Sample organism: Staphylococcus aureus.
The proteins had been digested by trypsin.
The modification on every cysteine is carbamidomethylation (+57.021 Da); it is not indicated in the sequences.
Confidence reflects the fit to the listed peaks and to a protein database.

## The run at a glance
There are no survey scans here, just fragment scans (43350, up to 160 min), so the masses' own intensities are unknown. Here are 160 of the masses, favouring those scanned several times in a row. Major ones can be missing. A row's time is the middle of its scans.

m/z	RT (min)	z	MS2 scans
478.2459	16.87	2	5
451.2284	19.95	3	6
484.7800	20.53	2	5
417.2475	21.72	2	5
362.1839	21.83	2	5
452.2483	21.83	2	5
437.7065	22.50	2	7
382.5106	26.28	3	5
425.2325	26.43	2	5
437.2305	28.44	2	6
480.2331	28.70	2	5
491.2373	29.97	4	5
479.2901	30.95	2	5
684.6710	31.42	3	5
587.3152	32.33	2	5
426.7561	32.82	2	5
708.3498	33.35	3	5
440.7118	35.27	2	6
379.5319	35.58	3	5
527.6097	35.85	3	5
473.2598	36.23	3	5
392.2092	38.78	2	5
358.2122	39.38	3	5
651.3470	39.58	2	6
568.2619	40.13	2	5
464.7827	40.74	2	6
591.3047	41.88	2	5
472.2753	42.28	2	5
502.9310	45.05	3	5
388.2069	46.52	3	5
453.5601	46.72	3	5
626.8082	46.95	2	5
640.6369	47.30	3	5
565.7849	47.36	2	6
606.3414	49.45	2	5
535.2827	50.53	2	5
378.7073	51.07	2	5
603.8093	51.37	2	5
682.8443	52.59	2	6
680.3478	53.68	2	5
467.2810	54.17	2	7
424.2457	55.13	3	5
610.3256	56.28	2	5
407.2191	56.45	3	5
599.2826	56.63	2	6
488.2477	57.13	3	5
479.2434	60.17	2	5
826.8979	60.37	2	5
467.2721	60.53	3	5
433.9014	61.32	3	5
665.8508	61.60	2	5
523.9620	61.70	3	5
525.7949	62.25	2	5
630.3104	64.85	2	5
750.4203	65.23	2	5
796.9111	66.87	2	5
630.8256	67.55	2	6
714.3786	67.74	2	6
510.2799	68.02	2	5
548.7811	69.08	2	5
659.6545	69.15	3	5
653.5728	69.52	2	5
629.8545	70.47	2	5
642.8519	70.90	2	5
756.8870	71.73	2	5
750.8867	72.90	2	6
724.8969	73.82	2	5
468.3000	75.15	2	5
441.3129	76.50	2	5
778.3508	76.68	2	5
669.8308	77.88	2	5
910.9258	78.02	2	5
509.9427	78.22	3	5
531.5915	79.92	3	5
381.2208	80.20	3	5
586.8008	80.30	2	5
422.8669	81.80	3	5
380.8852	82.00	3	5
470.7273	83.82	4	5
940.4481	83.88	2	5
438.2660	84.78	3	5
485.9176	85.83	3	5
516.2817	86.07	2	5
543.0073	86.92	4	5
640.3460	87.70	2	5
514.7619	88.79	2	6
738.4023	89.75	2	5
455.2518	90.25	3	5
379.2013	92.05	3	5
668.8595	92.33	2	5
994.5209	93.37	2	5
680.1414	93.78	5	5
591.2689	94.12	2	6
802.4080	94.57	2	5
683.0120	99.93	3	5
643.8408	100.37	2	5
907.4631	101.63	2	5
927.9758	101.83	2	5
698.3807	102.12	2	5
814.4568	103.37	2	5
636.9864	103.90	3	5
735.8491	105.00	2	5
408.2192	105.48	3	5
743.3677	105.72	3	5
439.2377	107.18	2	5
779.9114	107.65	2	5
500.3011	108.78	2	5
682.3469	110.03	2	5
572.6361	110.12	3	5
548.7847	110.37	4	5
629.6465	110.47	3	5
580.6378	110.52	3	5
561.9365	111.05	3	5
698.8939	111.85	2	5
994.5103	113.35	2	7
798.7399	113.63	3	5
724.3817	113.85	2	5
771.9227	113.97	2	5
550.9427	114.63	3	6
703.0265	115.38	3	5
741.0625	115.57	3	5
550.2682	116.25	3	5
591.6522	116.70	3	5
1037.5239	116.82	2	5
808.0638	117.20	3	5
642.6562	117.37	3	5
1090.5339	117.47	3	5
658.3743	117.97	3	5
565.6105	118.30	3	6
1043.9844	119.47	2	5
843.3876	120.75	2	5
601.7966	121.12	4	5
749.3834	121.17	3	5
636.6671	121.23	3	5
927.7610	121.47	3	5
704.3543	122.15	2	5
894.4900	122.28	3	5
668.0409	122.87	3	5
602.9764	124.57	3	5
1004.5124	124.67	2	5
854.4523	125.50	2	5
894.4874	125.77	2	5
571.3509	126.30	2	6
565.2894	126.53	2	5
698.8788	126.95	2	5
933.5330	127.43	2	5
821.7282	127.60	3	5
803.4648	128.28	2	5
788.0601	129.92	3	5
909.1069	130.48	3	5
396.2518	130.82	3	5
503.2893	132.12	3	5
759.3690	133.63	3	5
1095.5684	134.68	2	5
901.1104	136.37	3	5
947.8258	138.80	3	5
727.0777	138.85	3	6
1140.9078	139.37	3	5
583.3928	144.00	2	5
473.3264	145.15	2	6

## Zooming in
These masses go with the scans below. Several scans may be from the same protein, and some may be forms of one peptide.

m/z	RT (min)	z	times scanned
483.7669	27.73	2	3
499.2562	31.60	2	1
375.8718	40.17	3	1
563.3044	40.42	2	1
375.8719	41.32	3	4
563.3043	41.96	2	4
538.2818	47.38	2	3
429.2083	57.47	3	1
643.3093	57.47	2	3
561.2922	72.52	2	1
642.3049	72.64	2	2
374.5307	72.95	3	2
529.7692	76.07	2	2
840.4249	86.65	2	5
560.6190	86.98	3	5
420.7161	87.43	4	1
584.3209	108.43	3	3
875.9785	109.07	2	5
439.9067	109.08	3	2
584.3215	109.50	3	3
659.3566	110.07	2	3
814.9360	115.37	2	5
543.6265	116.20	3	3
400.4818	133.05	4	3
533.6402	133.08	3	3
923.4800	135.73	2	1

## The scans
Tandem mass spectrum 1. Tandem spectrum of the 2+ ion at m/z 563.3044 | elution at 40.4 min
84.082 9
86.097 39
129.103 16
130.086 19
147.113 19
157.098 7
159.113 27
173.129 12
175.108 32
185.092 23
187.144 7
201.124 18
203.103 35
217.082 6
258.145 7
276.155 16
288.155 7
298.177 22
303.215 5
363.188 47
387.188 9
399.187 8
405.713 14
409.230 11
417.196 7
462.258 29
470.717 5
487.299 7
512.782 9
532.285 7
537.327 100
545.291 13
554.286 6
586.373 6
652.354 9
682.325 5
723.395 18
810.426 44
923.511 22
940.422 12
Ranked matches:
#1 TTLSADPHRK [confident, 99%]
Source protein: Phosphoenolpyruvate carboxykinase (ATP) (pckA, P0C1S4)
Peak assignments:
- y1 +K, 147.113
- y2 +R, 303.215
- y4 +PH, 537.327
- y5 +D, 652.354
- y6 +A, 723.395
- y7 +S, 810.426
- y7++, 405.713
- y8 +L, 923.511
- y8++, 462.258
- y9++ +T, 512.782
- b2 +TT, 203.103
- y1-H2O, 129.103
- y1-NH3, 130.086
- b2-H2O, 185.092
- b3-H2O, 298.177
- a2, 175.108
- int LS-CO, 173.129
- int LS, 201.124
- int LSAD, 387.188
- K-NH3 immonium, 84.082
- L/I immonium, 86.097

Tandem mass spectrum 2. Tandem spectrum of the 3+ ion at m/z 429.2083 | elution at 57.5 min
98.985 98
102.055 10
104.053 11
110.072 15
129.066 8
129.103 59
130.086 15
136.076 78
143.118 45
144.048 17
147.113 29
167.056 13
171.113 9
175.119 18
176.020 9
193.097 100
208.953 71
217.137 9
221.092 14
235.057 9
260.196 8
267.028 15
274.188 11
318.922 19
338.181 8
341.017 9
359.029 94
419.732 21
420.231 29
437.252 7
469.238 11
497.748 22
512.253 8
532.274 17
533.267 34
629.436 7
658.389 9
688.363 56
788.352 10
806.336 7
Ranked matches:
#1 GYAGSDKDTMLK [probable, 90%]
Source protein: Phosphoenolpyruvate carboxykinase (ATP) (pckA, P0C1S4)
Peak assignments:
- y1 +K, 147.113
- y2 +L, 260.196
- y8++, 469.238
- y9++ +G, 497.748
- y10++ +A, 533.267
- b2 +GY, 221.092
- y1-H2O, 129.103
- y1-NH3, 130.086
- a2, 193.097
- M immonium, 104.053
- Y immonium, 136.076

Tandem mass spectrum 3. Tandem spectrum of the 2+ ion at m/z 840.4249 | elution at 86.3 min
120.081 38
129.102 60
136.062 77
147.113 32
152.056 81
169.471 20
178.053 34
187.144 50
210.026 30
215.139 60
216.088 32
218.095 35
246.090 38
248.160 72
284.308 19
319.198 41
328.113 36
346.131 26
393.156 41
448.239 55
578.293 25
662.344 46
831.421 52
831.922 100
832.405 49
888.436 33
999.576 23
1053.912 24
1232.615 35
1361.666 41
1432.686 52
Ranked matches:
#1 NMFIRPESKEEATK [confident, 99%]
Source protein: Phosphoenolpyruvate carboxykinase (ATP) (pckA, P0C1S4)
Peak assignments:
- y1 +K, 147.113
- y2 +T, 248.160
- y3 +A, 319.198
- y4 +E, 448.239
- b2 +NM, 246.090
- b3 +F, 393.156
- b5 +IR, 662.344
- b7 +PE, 888.436
- b10 +SKE, 1232.615
- b11 +E, 1361.666
- b12 +A, 1432.686
- y1-H2O, 129.102
- a2, 218.095
- prec-H2O++, 831.421
- prec-NH3++, 831.922
- F immonium, 120.081

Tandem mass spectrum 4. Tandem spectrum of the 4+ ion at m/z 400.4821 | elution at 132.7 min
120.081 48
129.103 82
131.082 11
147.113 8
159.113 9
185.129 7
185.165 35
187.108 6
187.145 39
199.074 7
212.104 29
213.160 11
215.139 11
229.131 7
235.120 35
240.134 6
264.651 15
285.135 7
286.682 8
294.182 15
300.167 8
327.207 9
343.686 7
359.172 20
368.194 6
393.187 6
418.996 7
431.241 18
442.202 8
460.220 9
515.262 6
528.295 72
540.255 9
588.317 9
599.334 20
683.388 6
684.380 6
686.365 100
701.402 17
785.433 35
Ranked matches:
#1 IKPNFTIVSAPHFK [confident, 99%]
Source protein: Phosphoenolpyruvate carboxykinase (ATP) (pckA, P0C1S4)
Peak assignments:
- y1 +K, 147.113
- y2 +F, 294.182
- y3 +H, 431.241
- y4 +P, 528.295
- y4++, 264.651
- y5 +A, 599.334
- y5++, 300.167
- y6 +S, 686.365
- y6++, 343.686
- y7 +V, 785.433
- b6, 701.402
- y1-H2O, 129.103
- b6-H2O, 683.388
- b6-NH3, 684.380
- int VS-CO, 159.113
- int IV-CO, 185.165
- int VS, 187.108
- int TI-CO, 187.145
- int PN, 212.104
- int IV, 213.160
- int TI, 215.139
- int PH, 235.120
- int HF, 285.135
- int PNF, 359.172
- int SAPH, 393.187
- int PNFT, 460.220
- F immonium, 120.081

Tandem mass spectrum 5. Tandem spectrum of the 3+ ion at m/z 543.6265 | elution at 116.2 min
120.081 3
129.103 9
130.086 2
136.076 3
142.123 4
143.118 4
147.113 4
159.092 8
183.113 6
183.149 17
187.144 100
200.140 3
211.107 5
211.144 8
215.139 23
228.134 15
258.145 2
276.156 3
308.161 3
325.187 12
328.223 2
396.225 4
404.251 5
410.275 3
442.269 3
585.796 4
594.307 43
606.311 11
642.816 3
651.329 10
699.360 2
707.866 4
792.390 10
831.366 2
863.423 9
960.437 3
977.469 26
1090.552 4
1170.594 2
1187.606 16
Ranked matches:
#1 TILNPINAWSDKEK [confident, 99%]
Source protein: Phosphoenolpyruvate carboxykinase (ATP) (pckA, P0C1S4)
Peak assignments:
- y1 +K, 147.113
- y2 +E, 276.156
- y3 +K, 404.251
- y5 +SD, 606.311
- y6 +W, 792.390
- y7 +A, 863.423
- y8 +N, 977.469
- y9 +I, 1090.552
- y10 +P, 1187.606
- y10++, 594.307
- y11++ +N, 651.329
- y12++ +L, 707.866
- b2 +TI, 215.139
- b3 +L, 328.223
- b4 +N, 442.269
- y1-H2O, 129.103
- y1-NH3, 130.086
- y2-H2O, 258.145
- y8-NH3, 960.437
- y10-NH3++, 585.796
- y11-NH3++, 642.816
- y12-NH3++, 699.360
- a2, 187.144
- int PI-CO, 183.149
- int LN-CO, 200.140
- int PI, 211.144
- int LN, 228.134
- int LNP, 325.187
- int PINA, 396.225
- W immonium, 159.092

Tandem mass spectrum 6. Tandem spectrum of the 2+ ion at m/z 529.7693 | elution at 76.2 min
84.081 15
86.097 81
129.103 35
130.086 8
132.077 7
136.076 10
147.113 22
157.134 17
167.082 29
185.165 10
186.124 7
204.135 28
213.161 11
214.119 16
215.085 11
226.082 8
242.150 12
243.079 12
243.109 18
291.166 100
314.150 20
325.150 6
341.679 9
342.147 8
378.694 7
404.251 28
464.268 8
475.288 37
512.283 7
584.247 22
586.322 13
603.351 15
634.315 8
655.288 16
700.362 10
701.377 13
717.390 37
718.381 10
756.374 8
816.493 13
Ranked matches:
#1 [Gln->pyro-Glu]-QMVNQAISGK [confident, 99%]
Source protein: Phosphoenolpyruvate carboxykinase (ATP) (pckA, P0C1S4)
Peak assignments:
- y1 +K, 147.113
- y2 +G, 204.135
- y3 +S, 291.166
- y4 +I, 404.251
- y5 +A, 475.288
- y6 +Q, 603.351
- y7 +N, 717.390
- b2 +[Gln->pyro-Glu]-QM, 243.079
- b3 +V, 342.147
- b5 +NQ, 584.247
- b6 +A, 655.288
- y1-H2O, 129.103
- y1-NH3, 130.086
- y2-H2O, 186.124
- y6-NH3, 586.322
- y7-NH3, 700.362
- a2, 215.085
- a3, 314.150
- int VN, 214.119
- int NQ, 243.109
- K-NH3 immonium, 84.081
- L/I immonium, 86.097

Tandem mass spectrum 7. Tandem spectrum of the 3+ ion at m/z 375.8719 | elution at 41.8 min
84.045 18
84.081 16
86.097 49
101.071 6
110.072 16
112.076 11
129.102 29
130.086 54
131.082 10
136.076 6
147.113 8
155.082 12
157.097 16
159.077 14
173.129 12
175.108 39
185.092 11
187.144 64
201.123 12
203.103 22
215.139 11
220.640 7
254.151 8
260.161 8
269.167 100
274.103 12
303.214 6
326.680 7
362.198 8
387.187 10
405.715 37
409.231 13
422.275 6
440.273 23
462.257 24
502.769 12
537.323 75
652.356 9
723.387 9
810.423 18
Same neutral mass as scan 1, at another charge. Recurring here: scan 1's y1, y2, y4, y5, y6, y7, y7++ and y8++.
Ranked matches:
#1 TTLSADPHRK [confident, 99%]
Source protein: Phosphoenolpyruvate carboxykinase (ATP) (pckA, P0C1S4)
Peak assignments:
- y1 +K, 147.113
- y2 +R, 303.214
- y3 +H, 440.273
- y3++, 220.640
- y4 +P, 537.323
- y4++, 269.167
- y5 +D, 652.356
- y5++, 326.680
- y6 +A, 723.387
- y6++, 362.198
- y7 +S, 810.423
- y7++, 405.715
- y8++ +L, 462.257
- b2 +TT, 203.103
- y1-H2O, 129.102
- y1-NH3, 130.086
- b2-H2O, 185.092
- a2, 175.108
- int SA-CO, 131.082
- int SA, 159.077
- int LS-CO, 173.129
- int TL-CO, 187.144
- int LS, 201.123
- int TL, 215.139
- int SAD, 274.103
- int LSAD, 387.187
- K-NH3 immonium, 84.081
- L/I immonium, 86.097
- H immonium, 110.072

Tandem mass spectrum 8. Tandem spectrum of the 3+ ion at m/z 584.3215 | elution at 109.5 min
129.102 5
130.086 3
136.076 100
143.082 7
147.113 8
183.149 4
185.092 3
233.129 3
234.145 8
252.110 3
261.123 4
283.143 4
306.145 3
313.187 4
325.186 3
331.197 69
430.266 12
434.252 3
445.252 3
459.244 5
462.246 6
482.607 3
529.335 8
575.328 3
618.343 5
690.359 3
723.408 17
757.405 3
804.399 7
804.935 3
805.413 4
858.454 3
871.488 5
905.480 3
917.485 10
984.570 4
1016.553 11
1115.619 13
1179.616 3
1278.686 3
Ranked matches:
#1 AAYPINHIDNIVVPSK [confident, 99%]
Source protein: Phosphoenolpyruvate carboxykinase (ATP) (pckA, P0C1S4)
Peak assignments:
- y1 +K, 147.113
- y2 +S, 234.145
- y3 +P, 331.197
- y4 +V, 430.266
- y5 +V, 529.335
- y8 +DNI, 871.488
- y9 +I, 984.570
- y11++ +NH, 618.343
- y13++ +PI, 723.408
- y13+++, 482.607
- y14++ +Y, 804.935
- b2 +AA, 143.082
- b3 +Y, 306.145
- y1-H2O, 129.102
- y1-NH3, 130.086
- y3-H2O, 313.187
- int PS, 185.092
- int YP-CO, 233.129
- int NH, 252.110
- int YP, 261.123
- int PIN, 325.186
- int PINH, 462.246
- int PINHI, 575.328
- int PINHID, 690.359
- Y immonium, 136.076

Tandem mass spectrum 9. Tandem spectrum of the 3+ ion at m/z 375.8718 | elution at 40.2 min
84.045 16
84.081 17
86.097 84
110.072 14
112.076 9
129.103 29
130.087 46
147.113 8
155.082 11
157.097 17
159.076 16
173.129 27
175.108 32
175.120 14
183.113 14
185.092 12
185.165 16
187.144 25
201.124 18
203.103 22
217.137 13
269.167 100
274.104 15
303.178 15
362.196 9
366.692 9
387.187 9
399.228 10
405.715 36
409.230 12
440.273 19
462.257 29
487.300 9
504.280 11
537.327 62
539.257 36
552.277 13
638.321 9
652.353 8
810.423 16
Same precursor as scan 7, but 2 min earlier. Shared peaks include scan 7's y3, y4, y4++, y5, y6++, y7, y7++ and y8++.
Ranked matches:
#1 TTLSADPHRK [confident, 99%]
Source protein: Phosphoenolpyruvate carboxykinase (ATP) (pckA, P0C1S4)
Peak assignments:
- y1 +K, 147.113
- y3 +HR, 440.273
- y4 +P, 537.327
- y4++, 269.167
- y5 +D, 652.353
- y6++ +A, 362.196
- y7 +S, 810.423
- y7++, 405.715
- y8++ +L, 462.257
- b2 +TT, 203.103
- y1-H2O, 129.103
- y1-NH3, 130.087
- b2-H2O, 185.092
- a2, 175.108
- int SA, 159.076
- int LS-CO, 173.129
- int LS-H2O, 183.113
- int LS, 201.124
- int SAD, 274.104
- int LSAD, 387.187
- K-NH3 immonium, 84.081
- L/I immonium, 86.097
- H immonium, 110.072

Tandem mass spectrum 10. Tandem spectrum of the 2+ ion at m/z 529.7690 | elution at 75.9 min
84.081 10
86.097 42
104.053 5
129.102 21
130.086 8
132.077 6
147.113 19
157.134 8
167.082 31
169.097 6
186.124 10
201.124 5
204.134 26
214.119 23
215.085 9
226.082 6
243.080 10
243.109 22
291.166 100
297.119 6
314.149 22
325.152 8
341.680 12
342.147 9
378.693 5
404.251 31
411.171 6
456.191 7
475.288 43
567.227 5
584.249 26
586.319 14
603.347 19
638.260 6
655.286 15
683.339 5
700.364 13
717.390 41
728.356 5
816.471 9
The same precursor as scan 6 and at about the same time. Shared peaks include that scan's b6, y1, y2, y3, y4, y5, y6 and y7.
Ranked matches:
#1 [Gln->pyro-Glu]-QMVNQAISGK [confident, 99%]
Source protein: Phosphoenolpyruvate carboxykinase (ATP) (pckA, P0C1S4)
Peak assignments:
- y1 +K, 147.113
- y2 +G, 204.134
- y3 +S, 291.166
- y4 +I, 404.251
- y5 +A, 475.288
- y6 +Q, 603.347
- y7 +N, 717.390
- b2 +[Gln->pyro-Glu]-QM, 243.080
- b3 +V, 342.147
- b4 +N, 456.191
- b5 +Q, 584.249
- b6 +A, 655.286
- y1-H2O, 129.102
- y1-NH3, 130.086
- y2-H2O, 186.124
- y6-NH3, 586.319
- y7-NH3, 700.364
- b5-NH3, 567.227
- b6-NH3, 638.260
- a2, 215.085
- int IS, 201.124
- int VN, 214.119
- int NQ, 243.109
- K-NH3 immonium, 84.081
- L/I immonium, 86.097
- M immonium, 104.053

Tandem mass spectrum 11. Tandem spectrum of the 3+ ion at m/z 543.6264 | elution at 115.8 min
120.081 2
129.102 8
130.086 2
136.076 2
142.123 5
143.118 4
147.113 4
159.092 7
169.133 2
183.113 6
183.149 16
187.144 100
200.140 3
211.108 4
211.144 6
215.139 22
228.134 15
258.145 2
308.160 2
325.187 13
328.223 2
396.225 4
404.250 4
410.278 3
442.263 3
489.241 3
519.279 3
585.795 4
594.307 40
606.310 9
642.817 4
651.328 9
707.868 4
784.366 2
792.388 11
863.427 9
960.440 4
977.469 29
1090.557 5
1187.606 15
Same precursor as scan 5 and at about the same time. The peaks in common include scan 5's y6, y7, y8, y9, y10, y10++, y11++ and y12++.
Ranked matches:
#1 TILNPINAWSDKEK [confident, 99%]
Source protein: Phosphoenolpyruvate carboxykinase (ATP) (pckA, P0C1S4)
Peak assignments:
- y1 +K, 147.113
- y3 +KE, 404.250
- y4 +D, 519.279
- y5 +S, 606.310
- y6 +W, 792.388
- y7 +A, 863.427
- y8 +N, 977.469
- y8++, 489.241
- y9 +I, 1090.557
- y10 +P, 1187.606
- y10++, 594.307
- y11++ +N, 651.328
- y12++ +L, 707.868
- b2 +TI, 215.139
- b3 +L, 328.223
- b4 +N, 442.263
- y1-H2O, 129.102
- y1-NH3, 130.086
- y2-H2O, 258.145
- y8-NH3, 960.440
- y10-NH3++, 585.795
- y11-NH3++, 642.817
- a2, 187.144
- int PI-CO, 183.149
- int LN-CO, 200.140
- int PI, 211.144
- int LN, 228.134
- int LNP, 325.187
- int PINA, 396.225
- W immonium, 159.092

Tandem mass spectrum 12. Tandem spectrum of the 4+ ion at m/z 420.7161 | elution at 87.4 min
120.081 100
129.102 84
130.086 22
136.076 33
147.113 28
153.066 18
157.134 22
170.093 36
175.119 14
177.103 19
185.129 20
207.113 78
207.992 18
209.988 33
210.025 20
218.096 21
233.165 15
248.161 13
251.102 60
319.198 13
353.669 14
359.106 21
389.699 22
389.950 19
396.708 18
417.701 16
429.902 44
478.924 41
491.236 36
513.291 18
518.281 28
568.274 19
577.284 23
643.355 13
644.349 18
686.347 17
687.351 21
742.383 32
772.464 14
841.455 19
Same neutral mass as scan 3, in a different charge state. Shared peaks include that scan's y1, y2 and y3.
Ranked matches:
#1 NMFIRPESKEEATK [confident, 99%]
Source protein: Phosphoenolpyruvate carboxykinase (ATP) (pckA, P0C1S4)
Peak assignments:
- y1 +K, 147.113
- y2 +T, 248.161
- y3 +A, 319.198
- y5 +EE, 577.284
- y7++ +SK, 396.708
- y11++, 644.349
- y11+++, 429.902
- y12+++ +F, 478.924
- y1-H2O, 129.102
- y1-NH3, 130.086
- a2, 218.096
- F immonium, 120.081

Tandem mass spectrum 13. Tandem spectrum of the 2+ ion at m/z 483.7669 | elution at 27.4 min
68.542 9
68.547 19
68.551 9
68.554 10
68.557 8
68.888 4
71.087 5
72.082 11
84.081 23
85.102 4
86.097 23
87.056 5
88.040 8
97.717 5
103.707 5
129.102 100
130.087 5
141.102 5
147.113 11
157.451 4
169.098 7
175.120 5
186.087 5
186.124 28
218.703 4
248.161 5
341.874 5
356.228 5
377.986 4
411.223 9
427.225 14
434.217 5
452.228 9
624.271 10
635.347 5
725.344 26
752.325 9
Ranked matches:
#1 LKNAEYTK [confident, 99%]
Source protein: Phosphoenolpyruvate carboxykinase (ATP) (pckA, P0C1S4)
Peak assignments:
- y1 +K, 147.113
- y2 +T, 248.161
- y3 +Y, 411.223
- y6 +NAE, 725.344
- y7++ +K, 427.225
- b3 +LKN, 356.228
- y1-H2O, 129.102
- y1-NH3, 130.087
- K-NH3 immonium, 84.081
- L/I immonium, 86.097
- N immonium, 87.056

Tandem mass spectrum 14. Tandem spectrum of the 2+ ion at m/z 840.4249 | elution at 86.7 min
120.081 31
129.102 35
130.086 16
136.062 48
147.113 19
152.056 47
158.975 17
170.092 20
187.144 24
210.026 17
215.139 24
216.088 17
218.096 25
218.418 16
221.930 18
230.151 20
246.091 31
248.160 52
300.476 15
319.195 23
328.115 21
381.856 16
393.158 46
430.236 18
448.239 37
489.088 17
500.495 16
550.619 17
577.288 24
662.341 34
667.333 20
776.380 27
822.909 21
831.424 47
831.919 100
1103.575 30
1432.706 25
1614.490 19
Same precursor as scan 3 and at about the same time. The peaks in common include scan 3's b2, b3, b5, b12, y1, y2, y3 and y4.
Ranked matches:
#1 NMFIRPESKEEATK [confident, 99%]
Source protein: Phosphoenolpyruvate carboxykinase (ATP) (pckA, P0C1S4)
Peak assignments:
- y1 +K, 147.113
- y2 +T, 248.160
- y3 +A, 319.195
- y4 +E, 448.239
- y5 +E, 577.288
- b2 +NM, 246.091
- b3 +F, 393.158
- b5 +IR, 662.341
- b9, 1103.575
- b12 +EEA, 1432.706
- y1-H2O, 129.102
- y1-NH3, 130.086
- y2-H2O, 230.151
- y4-H2O, 430.236
- a2, 218.096
- prec-H2O++, 831.424
- prec-NH3++, 831.919
- F immonium, 120.081

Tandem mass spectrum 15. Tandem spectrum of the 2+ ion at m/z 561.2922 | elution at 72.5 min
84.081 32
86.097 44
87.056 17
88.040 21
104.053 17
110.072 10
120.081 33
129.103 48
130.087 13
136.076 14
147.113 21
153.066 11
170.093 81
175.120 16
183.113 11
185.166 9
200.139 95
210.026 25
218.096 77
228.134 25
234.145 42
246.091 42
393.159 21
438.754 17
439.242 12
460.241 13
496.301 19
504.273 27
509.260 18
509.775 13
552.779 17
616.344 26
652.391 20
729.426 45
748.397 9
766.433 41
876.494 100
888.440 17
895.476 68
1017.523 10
Against scan 3, this peptide measures about 558.27 Da lighter. The peaks in common include scan 3's b2, b3, b7 and y1.
Ranked matches:
#1 NMFIRPESK [confident, 99%]
Source protein: Phosphoenolpyruvate carboxykinase (ATP) (pckA, P0C1S4)
Peak assignments:
- y1 +K, 147.113
- y2 +S, 234.145
- y4 +PE, 460.241
- y5 +R, 616.344
- y6 +I, 729.426
- y7 +F, 876.494
- y7++, 438.754
- y8++ +M, 504.273
- b2 +NM, 246.091
- b3 +F, 393.159
- b7, 888.440
- y1-H2O, 129.103
- y1-NH3, 130.087
- a1, 87.056
- a2, 218.096
- prec-NH3++, 552.779
- K-NH3 immonium, 84.081
- L/I immonium, 86.097
- M immonium, 104.053
- F immonium, 120.081
Apparently also in the isolation window: NIENGVAHIR [z=2] - y1 175.120, b2 228.134, y4 496.301, y6 652.391, y7 766.433, y8 895.476

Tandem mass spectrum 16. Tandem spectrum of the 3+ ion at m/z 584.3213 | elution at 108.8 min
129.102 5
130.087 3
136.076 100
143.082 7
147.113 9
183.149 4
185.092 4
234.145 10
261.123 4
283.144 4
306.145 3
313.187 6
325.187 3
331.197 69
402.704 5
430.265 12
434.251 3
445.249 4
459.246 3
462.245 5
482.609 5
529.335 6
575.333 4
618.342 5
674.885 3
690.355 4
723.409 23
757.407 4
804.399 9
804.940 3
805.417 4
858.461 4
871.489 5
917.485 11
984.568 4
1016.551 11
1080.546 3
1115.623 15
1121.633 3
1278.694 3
The same precursor as scan 8. Shared peaks include that scan's y4, y5, y8, y9, y11++, y13++, y13+++ and y14++.
Ranked matches:
#1 AAYPINHIDNIVVPSK [confident, 99%]
Source protein: Phosphoenolpyruvate carboxykinase (ATP) (pckA, P0C1S4)
Peak assignments:
- y1 +K, 147.113
- y2 +S, 234.145
- y3 +P, 331.197
- y4 +V, 430.265
- y5 +V, 529.335
- y8 +DNI, 871.489
- y9 +I, 984.568
- y10 +H, 1121.633
- y11++ +N, 618.342
- y12++ +I, 674.885
- y13++ +P, 723.409
- y13+++, 482.609
- y14++ +Y, 804.940
- b2 +AA, 143.082
- b3 +Y, 306.145
- y1-H2O, 129.102
- y1-NH3, 130.087
- y3-H2O, 313.187
- int PS, 185.092
- int YP, 261.123
- int PIN, 325.187
- int PINH, 462.245
- int PINHI, 575.333
- int PINHID, 690.355
- Y immonium, 136.076

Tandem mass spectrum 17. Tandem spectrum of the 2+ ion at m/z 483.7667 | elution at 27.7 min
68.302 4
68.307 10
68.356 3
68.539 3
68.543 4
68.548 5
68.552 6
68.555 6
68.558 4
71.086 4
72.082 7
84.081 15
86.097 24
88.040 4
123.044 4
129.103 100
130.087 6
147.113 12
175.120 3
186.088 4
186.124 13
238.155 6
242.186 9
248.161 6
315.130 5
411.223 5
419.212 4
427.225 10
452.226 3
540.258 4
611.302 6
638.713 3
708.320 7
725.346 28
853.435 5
The same precursor as scan 13 and at about the same time. The peaks in common include that scan's y1, y2, y3, y6 and y7++.
Ranked matches:
#1 LKNAEYTK [confident, 99%]
Source protein: Phosphoenolpyruvate carboxykinase (ATP) (pckA, P0C1S4)
Peak assignments:
- y1 +K, 147.113
- y2 +T, 248.161
- y3 +Y, 411.223
- y4 +E, 540.258
- y5 +A, 611.302
- y6 +N, 725.346
- y7 +K, 853.435
- y7++, 427.225
- b2 +LK, 242.186
- y1-H2O, 129.103
- y1-NH3, 130.087
- y6-NH3, 708.320
- int NAE, 315.130
- K-NH3 immonium, 84.081
- L/I immonium, 86.097

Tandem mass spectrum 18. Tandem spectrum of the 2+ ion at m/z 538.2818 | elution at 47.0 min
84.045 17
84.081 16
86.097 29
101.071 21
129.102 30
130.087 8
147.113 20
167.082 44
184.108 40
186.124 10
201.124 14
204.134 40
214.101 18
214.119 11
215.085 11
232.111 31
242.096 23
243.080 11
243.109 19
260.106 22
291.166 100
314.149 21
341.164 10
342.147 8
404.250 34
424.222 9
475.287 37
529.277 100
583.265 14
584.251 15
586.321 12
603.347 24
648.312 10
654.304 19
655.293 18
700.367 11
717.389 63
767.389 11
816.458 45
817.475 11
Against scan 6, this peptide measures about 17.02 Da heavier. The peaks in common include that scan's y1, y2, y3, y4, y5, y6 and y7. Moved by the same mass: that scan's b2 to 260.106.
Ranked matches:
#1 QMVNQAISGK [confident, 99%]
Source protein: Phosphoenolpyruvate carboxykinase (ATP) (pckA, P0C1S4)
Peak assignments:
- y1 +K, 147.113
- y2 +G, 204.134
- y3 +S, 291.166
- y4 +I, 404.250
- y5 +A, 475.287
- y6 +Q, 603.347
- y7 +N, 717.389
- y8 +V, 816.458
- b2 +QM, 260.106
- y1-H2O, 129.102
- y1-NH3, 130.087
- y2-H2O, 186.124
- y6-NH3, 586.321
- y7-NH3, 700.367
- b2-H2O, 242.096
- b2-NH3, 243.080
- b3-H2O, 341.164
- b3-NH3, 342.147
- b5-H2O, 583.265
- b5-NH3, 584.251
- b6-H2O, 654.304
- b6-NH3, 655.293
- b7-H2O, 767.389
- a1, 101.071
- a2, 232.111
- prec-H2O++, 529.277
- int IS, 201.124
- int VN, 214.119
- int NQ, 243.109
- Q-NH3 immonium, 84.045
- K-NH3 immonium, 84.081
- L/I immonium, 86.097

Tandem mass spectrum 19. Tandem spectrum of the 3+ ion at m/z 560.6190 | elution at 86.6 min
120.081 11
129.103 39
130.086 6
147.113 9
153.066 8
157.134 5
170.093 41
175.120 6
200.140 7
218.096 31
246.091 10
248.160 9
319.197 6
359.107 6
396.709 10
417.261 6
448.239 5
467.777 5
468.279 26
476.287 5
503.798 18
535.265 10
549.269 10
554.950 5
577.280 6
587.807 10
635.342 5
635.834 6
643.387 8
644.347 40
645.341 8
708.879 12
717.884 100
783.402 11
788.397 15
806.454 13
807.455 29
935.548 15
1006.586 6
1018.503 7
Same neutral mass as scan 3, at another charge and at about the same time. The peaks in common include scan 3's b2, y1, y2, y3 and y4.
Ranked matches:
#1 NMFIRPESKEEATK [confident, 99%]
Source protein: Phosphoenolpyruvate carboxykinase (ATP) (pckA, P0C1S4)
Peak assignments:
- y1 +K, 147.113
- y2 +T, 248.160
- y3 +A, 319.197
- y4 +E, 448.239
- y5 +E, 577.280
- y7++ +SK, 396.709
- y9 +PE, 1018.503
- y10++ +R, 587.807
- y11++ +I, 644.347
- y12++ +F, 717.884
- y13++ +M, 783.402
- b2 +NM, 246.091
- y1-H2O, 129.103
- y1-NH3, 130.086
- y11-H2O++, 635.342
- y11-NH3++, 635.834
- y12-H2O++, 708.879
- a2, 218.096
- prec-NH3+++, 554.950
- int FIR, 417.261
- F immonium, 120.081

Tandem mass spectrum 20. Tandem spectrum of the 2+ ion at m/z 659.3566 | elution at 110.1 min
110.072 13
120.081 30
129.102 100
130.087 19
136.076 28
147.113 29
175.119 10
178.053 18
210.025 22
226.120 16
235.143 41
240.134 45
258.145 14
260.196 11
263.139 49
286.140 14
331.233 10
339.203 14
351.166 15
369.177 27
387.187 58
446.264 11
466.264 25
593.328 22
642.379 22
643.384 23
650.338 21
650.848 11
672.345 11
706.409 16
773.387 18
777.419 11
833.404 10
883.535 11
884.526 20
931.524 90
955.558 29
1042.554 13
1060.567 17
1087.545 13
Ranked matches:
#1 EKEPQIFDAIK [confident, 99%]
Source protein: Phosphoenolpyruvate carboxykinase (ATP) (pckA, P0C1S4)
Peak assignments:
- y1 +K, 147.113
- y2 +I, 260.196
- y3 +A, 331.233
- y4 +D, 446.264
- y5 +F, 593.328
- y6 +I, 706.409
- y8 +PQ, 931.524
- y8++, 466.264
- y9 +E, 1060.567
- b2 +EK, 258.145
- b3 +E, 387.187
- y1-H2O, 129.102
- y1-NH3, 130.087
- y9-H2O, 1042.554
- b2-H2O, 240.134
- b3-H2O, 369.177
- prec-NH3++, 650.848
- int PQ, 226.120
- int PQI, 339.203
- F immonium, 120.081

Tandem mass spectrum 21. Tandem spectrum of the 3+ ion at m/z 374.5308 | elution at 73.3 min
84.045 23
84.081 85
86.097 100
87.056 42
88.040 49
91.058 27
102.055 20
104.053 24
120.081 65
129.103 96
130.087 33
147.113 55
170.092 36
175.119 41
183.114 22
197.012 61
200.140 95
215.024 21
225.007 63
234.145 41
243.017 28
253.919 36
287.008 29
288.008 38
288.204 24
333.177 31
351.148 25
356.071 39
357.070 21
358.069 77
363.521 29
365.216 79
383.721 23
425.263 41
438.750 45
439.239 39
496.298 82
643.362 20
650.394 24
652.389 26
Same neutral mass as scan 15, at another charge. The peaks in common include that scan's y1, y2 and y7++.
Ranked matches:
#1 NMFIRPESK [confident, 99%]
Source protein: Phosphoenolpyruvate carboxykinase (ATP) (pckA, P0C1S4)
Peak assignments:
- y1 +K, 147.113
- y2 +S, 234.145
- y6++, 365.216
- y7++ +F, 438.750
- y1-H2O, 129.103
- y1-NH3, 130.087
- a1, 87.056
- E-H2O immonium, 84.045
- K-NH3 immonium, 84.081
- L/I immonium, 86.097
- E immonium, 102.055
- M immonium, 104.053
- F immonium, 120.081

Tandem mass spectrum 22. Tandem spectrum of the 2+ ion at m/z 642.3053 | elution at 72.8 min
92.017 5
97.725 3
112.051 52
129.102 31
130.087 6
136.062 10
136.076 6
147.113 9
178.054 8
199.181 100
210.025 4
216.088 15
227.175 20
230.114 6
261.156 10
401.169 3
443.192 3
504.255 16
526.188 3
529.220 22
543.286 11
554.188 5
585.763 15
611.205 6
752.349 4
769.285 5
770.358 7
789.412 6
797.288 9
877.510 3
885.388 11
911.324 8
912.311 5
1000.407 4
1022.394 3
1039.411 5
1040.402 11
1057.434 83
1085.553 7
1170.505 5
Ranked matches:
#1 LIGDDEHGWNK [confident, 99%]
Source protein: Phosphoenolpyruvate carboxykinase (ATP) (pckA, P0C1S4)
Peak assignments:
- y1 +K, 147.113
- y2 +N, 261.156
- y4 +GW, 504.255
- y6 +EH, 770.358
- y7 +D, 885.388
- y7++, 443.192
- y8 +D, 1000.407
- y9 +G, 1057.434
- y9++, 529.220
- y10 +I, 1170.505
- y10++, 585.763
- b2 +LI, 227.175
- y1-H2O, 129.102
- y1-NH3, 130.087
- y6-H2O, 752.349
- y9-H2O, 1039.411
- y9-NH3, 1040.402
- a2, 199.181
- int IGDD, 401.169

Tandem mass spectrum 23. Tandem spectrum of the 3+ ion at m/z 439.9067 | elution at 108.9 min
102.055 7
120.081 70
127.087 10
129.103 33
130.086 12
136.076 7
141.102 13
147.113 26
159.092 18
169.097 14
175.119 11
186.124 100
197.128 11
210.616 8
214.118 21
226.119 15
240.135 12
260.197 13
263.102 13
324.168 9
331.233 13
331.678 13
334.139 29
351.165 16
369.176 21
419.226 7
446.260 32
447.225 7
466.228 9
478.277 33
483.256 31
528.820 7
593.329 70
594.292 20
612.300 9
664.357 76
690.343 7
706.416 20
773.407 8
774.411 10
The same neutral mass as scan 20, in a different charge state. Recurring here: scan 20's y1, y2, y3, y4, y5 and y6.
Ranked matches:
#1 EKEPQIFDAIK [confident, 99%]
Source protein: Phosphoenolpyruvate carboxykinase (ATP) (pckA, P0C1S4)
Peak assignments:
- y1 +K, 147.113
- y2 +I, 260.197
- y3 +A, 331.233
- y4 +D, 446.260
- y5 +F, 593.329
- y6 +I, 706.416
- b5, 612.300
- y1-H2O, 129.103
- y1-NH3, 130.086
- b2-H2O, 240.135
- b3-H2O, 369.176
- b4-H2O, 466.228
- b5-H2O, 594.292
- a1, 102.055
- int FDA, 334.139
- int IFDA, 447.225
- int KEPQ, 483.256
- F immonium, 120.081

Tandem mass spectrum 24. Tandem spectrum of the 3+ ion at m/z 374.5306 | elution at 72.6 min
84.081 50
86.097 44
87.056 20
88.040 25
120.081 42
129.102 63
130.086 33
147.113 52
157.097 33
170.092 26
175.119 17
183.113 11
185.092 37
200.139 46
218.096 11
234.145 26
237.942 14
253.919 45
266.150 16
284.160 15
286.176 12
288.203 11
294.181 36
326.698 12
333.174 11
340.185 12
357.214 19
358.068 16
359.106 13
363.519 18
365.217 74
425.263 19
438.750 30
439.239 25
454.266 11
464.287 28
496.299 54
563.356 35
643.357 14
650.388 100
The same neutral mass as scan 15, in a different charge state and at about the same time. Recurring here: scan 15's y1, y2 and y7++.
Ranked matches:
#1 NMFIRPESK [confident, 99%]
Source protein: Phosphoenolpyruvate carboxykinase (ATP) (pckA, P0C1S4)
Peak assignments:
- y1 +K, 147.113
- y2 +S, 234.145
- y6++, 365.217
- y7++ +F, 438.750
- y1-H2O, 129.102
- y1-NH3, 130.086
- a1, 87.056
- a2, 218.096
- K-NH3 immonium, 84.081
- L/I immonium, 86.097
- F immonium, 120.081

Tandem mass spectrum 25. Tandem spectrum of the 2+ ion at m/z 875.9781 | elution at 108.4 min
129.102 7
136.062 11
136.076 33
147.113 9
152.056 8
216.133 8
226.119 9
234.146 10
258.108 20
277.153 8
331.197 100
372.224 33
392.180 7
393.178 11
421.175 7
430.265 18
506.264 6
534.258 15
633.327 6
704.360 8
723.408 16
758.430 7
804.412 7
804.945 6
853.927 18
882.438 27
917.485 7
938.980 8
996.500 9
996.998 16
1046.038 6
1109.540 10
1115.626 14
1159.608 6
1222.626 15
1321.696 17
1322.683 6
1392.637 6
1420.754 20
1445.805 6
The same neutral mass as scan 16, at another charge and at about the same time. Recurring here: scan 16's y1, y2, y3, y4, y13++ and y14++.
Ranked matches:
#1 AAYPINHIDNIVVPSK [confident, 99%]
Source protein: Phosphoenolpyruvate carboxykinase (ATP) (pckA, P0C1S4)
Peak assignments:
- y1 +K, 147.113
- y2 +S, 234.146
- y3 +P, 331.197
- y4 +V, 430.265
- y13, 1445.805
- y13++, 723.408
- y14++ +Y, 804.945
- b10, 1109.540
- b11 +I, 1222.626
- b12 +V, 1321.696
- b13 +V, 1420.754
- y1-H2O, 129.102
- y2-H2O, 216.133
- Y immonium, 136.076
Apparently also in the isolation window: AADYLVDIGPGAGEHGGQIVSSGTPQK [z=3] - b3 258.108, y3 372.224, b4 421.175, b5 534.258, b6 633.327, y7 704.360

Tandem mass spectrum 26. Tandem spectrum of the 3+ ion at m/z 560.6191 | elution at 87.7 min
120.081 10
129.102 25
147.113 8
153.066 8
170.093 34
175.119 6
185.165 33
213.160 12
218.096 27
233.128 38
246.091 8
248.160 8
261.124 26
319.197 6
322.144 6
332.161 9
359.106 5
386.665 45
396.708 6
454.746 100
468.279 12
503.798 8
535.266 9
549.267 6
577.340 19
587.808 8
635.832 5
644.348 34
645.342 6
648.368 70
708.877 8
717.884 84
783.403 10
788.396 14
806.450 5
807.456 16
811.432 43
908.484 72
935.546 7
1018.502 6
The same neutral mass as scan 12, at another charge and at about the same time. Shared peaks include that scan's y1, y2, y3, y7++ and y11++.
Ranked matches:
#1 NMFIRPESKEEATK [confident, 99%]
Source protein: Phosphoenolpyruvate carboxykinase (ATP) (pckA, P0C1S4)
Peak assignments:
- y1 +K, 147.113
- y2 +T, 248.160
- y3 +A, 319.197
- y7++, 396.708
- y9 +PE, 1018.502
- y10++ +R, 587.808
- y11++ +I, 644.348
- y12++ +F, 717.884
- y13++ +M, 783.403
- b2 +NM, 246.091
- y1-H2O, 129.102
- y11-NH3++, 635.832
- y12-H2O++, 708.877
- a2, 218.096
- F immonium, 120.081

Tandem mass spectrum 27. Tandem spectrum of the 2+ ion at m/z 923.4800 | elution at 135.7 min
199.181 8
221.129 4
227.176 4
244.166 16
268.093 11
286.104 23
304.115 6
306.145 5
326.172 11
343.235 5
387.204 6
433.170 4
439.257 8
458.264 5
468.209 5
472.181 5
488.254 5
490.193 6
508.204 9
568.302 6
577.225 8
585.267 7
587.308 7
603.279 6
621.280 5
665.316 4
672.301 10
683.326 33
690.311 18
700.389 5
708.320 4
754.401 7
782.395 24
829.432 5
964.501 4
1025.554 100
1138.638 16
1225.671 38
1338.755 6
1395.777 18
Ranked matches:
#1 DSTFGLSIPVEIEDVPK [confident, 99%]
Source protein: Phosphoenolpyruvate carboxykinase (ATP) (pckA, P0C1S4)
Peak assignments:
- y2 +PK, 244.166
- y3 +V, 343.235
- y4 +D, 458.264
- y5 +E, 587.308
- y6 +I, 700.389
- y7 +E, 829.432
- y9 +PV, 1025.554
- y10 +I, 1138.638
- y11 +S, 1225.671
- y12 +L, 1338.755
- y13 +G, 1395.777
- b3 +DST, 304.115
- b5 +FG, 508.204
- b7 +LS, 708.320
- b3-H2O, 286.104
- b4-H2O, 433.170
- b5-H2O, 490.193
- b6-H2O, 603.279
- b7-H2O, 690.311
- int TFG, 306.145
- int PVE, 326.172
- int IPVE, 439.257
- int PVEIE, 568.302
- int PVEIED, 683.326

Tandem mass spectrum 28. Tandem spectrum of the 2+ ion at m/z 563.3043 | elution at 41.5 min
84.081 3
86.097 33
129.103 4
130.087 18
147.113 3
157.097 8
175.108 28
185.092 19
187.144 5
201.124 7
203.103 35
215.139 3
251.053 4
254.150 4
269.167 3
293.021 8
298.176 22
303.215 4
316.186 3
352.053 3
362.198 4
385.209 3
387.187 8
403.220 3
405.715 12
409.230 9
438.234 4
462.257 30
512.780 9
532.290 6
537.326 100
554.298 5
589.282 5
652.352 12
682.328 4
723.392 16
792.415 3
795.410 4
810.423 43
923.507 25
The same neutral mass as scan 7, in a different charge state and at about the same time. The peaks in common include scan 7's y2, y4, y5, y6, y6++, y7, y7++ and y8++.
Ranked matches:
#1 TTLSADPHRK [confident, 99%]
Source protein: Phosphoenolpyruvate carboxykinase (ATP) (pckA, P0C1S4)
Peak assignments:
- y1 +K, 147.113
- y2 +R, 303.215
- y4 +PH, 537.326
- y5 +D, 652.352
- y6 +A, 723.392
- y6++, 362.198
- y7 +S, 810.423
- y7++, 405.715
- y8 +L, 923.507
- y8++, 462.257
- y9++ +T, 512.780
- b2 +TT, 203.103
- b3 +L, 316.186
- b4 +S, 403.220
- b6 +AD, 589.282
- y1-H2O, 129.103
- y1-NH3, 130.087
- y7-H2O, 792.415
- b2-H2O, 185.092
- b3-H2O, 298.176
- b4-H2O, 385.209
- a2, 175.108
- prec-H2O++, 554.298
- int TL-CO, 187.144
- int LS, 201.124
- int TL, 215.139
- int LSAD, 387.187
- K-NH3 immonium, 84.081
- L/I immonium, 86.097

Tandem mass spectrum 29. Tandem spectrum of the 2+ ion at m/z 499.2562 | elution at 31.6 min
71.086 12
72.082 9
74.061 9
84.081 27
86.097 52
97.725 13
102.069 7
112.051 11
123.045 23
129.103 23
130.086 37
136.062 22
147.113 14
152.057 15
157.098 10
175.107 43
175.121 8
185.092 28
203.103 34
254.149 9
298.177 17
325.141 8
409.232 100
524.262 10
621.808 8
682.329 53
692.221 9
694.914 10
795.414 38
Compared with scan 9, the neutral mass is about 128.10 Da lighter. The peaks in common include scan 9's b2. Shifted by that mass: scan 9's y4 to 409.232 (y3 here), y5 to 524.262 (y4 here), y7 to 682.329 (y6 here).
Ranked matches:
#1 TTLSADPHR [confident, 99%]
Source protein: Phosphoenolpyruvate carboxykinase (ATP) (pckA, P0C1S4)
Peak assignments:
- y1 +R, 175.121
- y3 +PH, 409.232
- y4 +D, 524.262
- y6 +SA, 682.329
- y7 +L, 795.414
- b2 +TT, 203.103
- b2-H2O, 185.092
- b3-H2O, 298.177
- a1, 74.061
- a2, 175.107
- L/I immonium, 86.097

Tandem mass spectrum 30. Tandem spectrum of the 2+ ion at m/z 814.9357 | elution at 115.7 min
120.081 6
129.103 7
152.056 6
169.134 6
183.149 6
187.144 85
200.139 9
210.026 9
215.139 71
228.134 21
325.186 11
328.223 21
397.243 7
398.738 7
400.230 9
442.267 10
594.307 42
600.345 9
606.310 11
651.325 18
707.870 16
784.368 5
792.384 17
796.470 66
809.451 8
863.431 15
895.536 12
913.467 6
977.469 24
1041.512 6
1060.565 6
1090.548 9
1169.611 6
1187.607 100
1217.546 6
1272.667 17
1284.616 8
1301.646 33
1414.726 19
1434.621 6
The same neutral mass as scan 11, in a different charge state and at about the same time. Shared peaks include scan 11's y6, y7, y8, y9, y10, y10++, y11++ and y12++.
Ranked matches:
#1 TILNPINAWSDKEK [confident, 99%]
Source protein: Phosphoenolpyruvate carboxykinase (ATP) (pckA, P0C1S4)
Peak assignments:
- y5, 606.310
- y6 +W, 792.384
- y7 +A, 863.431
- y8 +N, 977.469
- y9 +I, 1090.548
- y10 +P, 1187.607
- y10++, 594.307
- y11 +N, 1301.646
- y11++, 651.325
- y12 +L, 1414.726
- y12++, 707.870
- b2 +TI, 215.139
- b3 +L, 328.223
- b4 +N, 442.267
- y1-H2O, 129.103
- y11-NH3, 1284.616
- a2, 187.144
- int LN-CO, 200.139
- int LN, 228.134
- int LNP, 325.186

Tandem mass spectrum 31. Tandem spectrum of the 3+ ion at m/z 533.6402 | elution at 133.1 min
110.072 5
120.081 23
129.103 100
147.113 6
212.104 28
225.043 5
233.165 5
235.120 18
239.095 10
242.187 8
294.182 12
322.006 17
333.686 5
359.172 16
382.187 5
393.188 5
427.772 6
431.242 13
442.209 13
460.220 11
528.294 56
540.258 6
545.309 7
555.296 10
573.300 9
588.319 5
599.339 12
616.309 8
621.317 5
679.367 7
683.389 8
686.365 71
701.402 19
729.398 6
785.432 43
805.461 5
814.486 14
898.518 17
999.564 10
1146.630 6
Same neutral mass as scan 4, in a different charge state and at about the same time. Shared peaks include that scan's b6, y1, y2, y3, y4, y6 and y7.
Ranked matches:
#1 IKPNFTIVSAPHFK [confident, 99%]
Source protein: Phosphoenolpyruvate carboxykinase (ATP) (pckA, P0C1S4)
Peak assignments:
- y1 +K, 147.113
- y2 +F, 294.182
- y3 +H, 431.242
- y4 +P, 528.294
- y6 +SA, 686.365
- y7 +V, 785.432
- y8 +I, 898.518
- y9 +T, 999.564
- y10 +F, 1146.630
- y12++ +PN, 679.367
- b2 +IK, 242.187
- b6, 701.402
- b7 +I, 814.486
- y1-H2O, 129.103
- b6-H2O, 683.389
- int PN, 212.104
- int PH, 235.120
- int PNF, 359.172
- int PHF, 382.187
- int SAPH, 393.188
- int PNFT, 460.220
- H immonium, 110.072
- F immonium, 120.081

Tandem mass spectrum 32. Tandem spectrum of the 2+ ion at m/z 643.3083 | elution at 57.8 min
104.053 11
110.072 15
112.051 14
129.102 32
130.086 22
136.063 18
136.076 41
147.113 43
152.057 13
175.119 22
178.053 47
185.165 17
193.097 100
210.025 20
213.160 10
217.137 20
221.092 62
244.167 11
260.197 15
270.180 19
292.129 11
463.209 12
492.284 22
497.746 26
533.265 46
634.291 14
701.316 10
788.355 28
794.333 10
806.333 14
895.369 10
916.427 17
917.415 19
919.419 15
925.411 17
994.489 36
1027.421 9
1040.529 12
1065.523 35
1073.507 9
The same neutral mass as scan 2, in a different charge state and at about the same time. Shared peaks include that scan's b2, y1, y2, y9++ and y10++.
Ranked matches:
#1 GYAGSDKDTMLK [confident, 99%]
Source protein: Phosphoenolpyruvate carboxykinase (ATP) (pckA, P0C1S4)
Peak assignments:
- y1 +K, 147.113
- y2 +L, 260.197
- y4 +TM, 492.284
- y9, 994.489
- y9++, 497.746
- y10 +A, 1065.523
- y10++, 533.265
- b2 +GY, 221.092
- b3 +A, 292.129
- b8, 794.333
- b9 +T, 895.369
- y1-H2O, 129.102
- y1-NH3, 130.086
- a2, 193.097
- M immonium, 104.053
- Y immonium, 136.076

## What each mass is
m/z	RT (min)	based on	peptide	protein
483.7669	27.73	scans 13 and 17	LKNAEYTK	pckA
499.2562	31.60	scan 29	TTLSADPHR	pckA
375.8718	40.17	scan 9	TTLSADPHRK	pckA
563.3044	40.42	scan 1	TTLSADPHRK	pckA
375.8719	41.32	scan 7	TTLSADPHRK	pckA
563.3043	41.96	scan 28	TTLSADPHRK	pckA
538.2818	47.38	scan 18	QMVNQAISGK	pckA
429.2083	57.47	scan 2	GYAGSDKDTMLK	pckA
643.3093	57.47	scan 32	GYAGSDKDTMLK	pckA
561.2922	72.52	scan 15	NMFIRPESK	pckA
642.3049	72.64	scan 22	LIGDDEHGWNK	pckA
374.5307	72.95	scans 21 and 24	NMFIRPESK	pckA
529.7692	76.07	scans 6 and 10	[Gln->pyro-Glu]-QMVNQAISGK	pckA
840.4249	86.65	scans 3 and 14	NMFIRPESKEEATK	pckA
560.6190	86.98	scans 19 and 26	NMFIRPESKEEATK	pckA
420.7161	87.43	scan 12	NMFIRPESKEEATK	pckA
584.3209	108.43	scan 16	AAYPINHIDNIVVPSK	pckA
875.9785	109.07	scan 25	AAYPINHIDNIVVPSK	pckA
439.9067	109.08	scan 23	EKEPQIFDAIK	pckA
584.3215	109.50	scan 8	AAYPINHIDNIVVPSK	pckA
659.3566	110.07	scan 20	EKEPQIFDAIK	pckA
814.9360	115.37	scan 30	TILNPINAWSDKEK	pckA
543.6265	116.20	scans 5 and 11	TILNPINAWSDKEK	pckA
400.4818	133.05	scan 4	IKPNFTIVSAPHFK	pckA
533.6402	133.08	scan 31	IKPNFTIVSAPHFK	pckA
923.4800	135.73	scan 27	DSTFGLSIPVEIEDVPK	pckA

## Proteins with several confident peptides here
- Scans 1, 2, 3, 4, 5, 6, 7, 8, 9, 10, 11, 12, 13, 14, 15, 16, 17, 18, 19, 20, 21, 22, 23, 24, 25, 26, 27, 28, 29, 30, 31 and 32: 13 peptides of Phosphoenolpyruvate carboxykinase (ATP) (pckA, P0C1S4). These scans cover residues 111-122, 138-165, 243-263, 283-293, 322-337 and 448-496 of its 530 residues.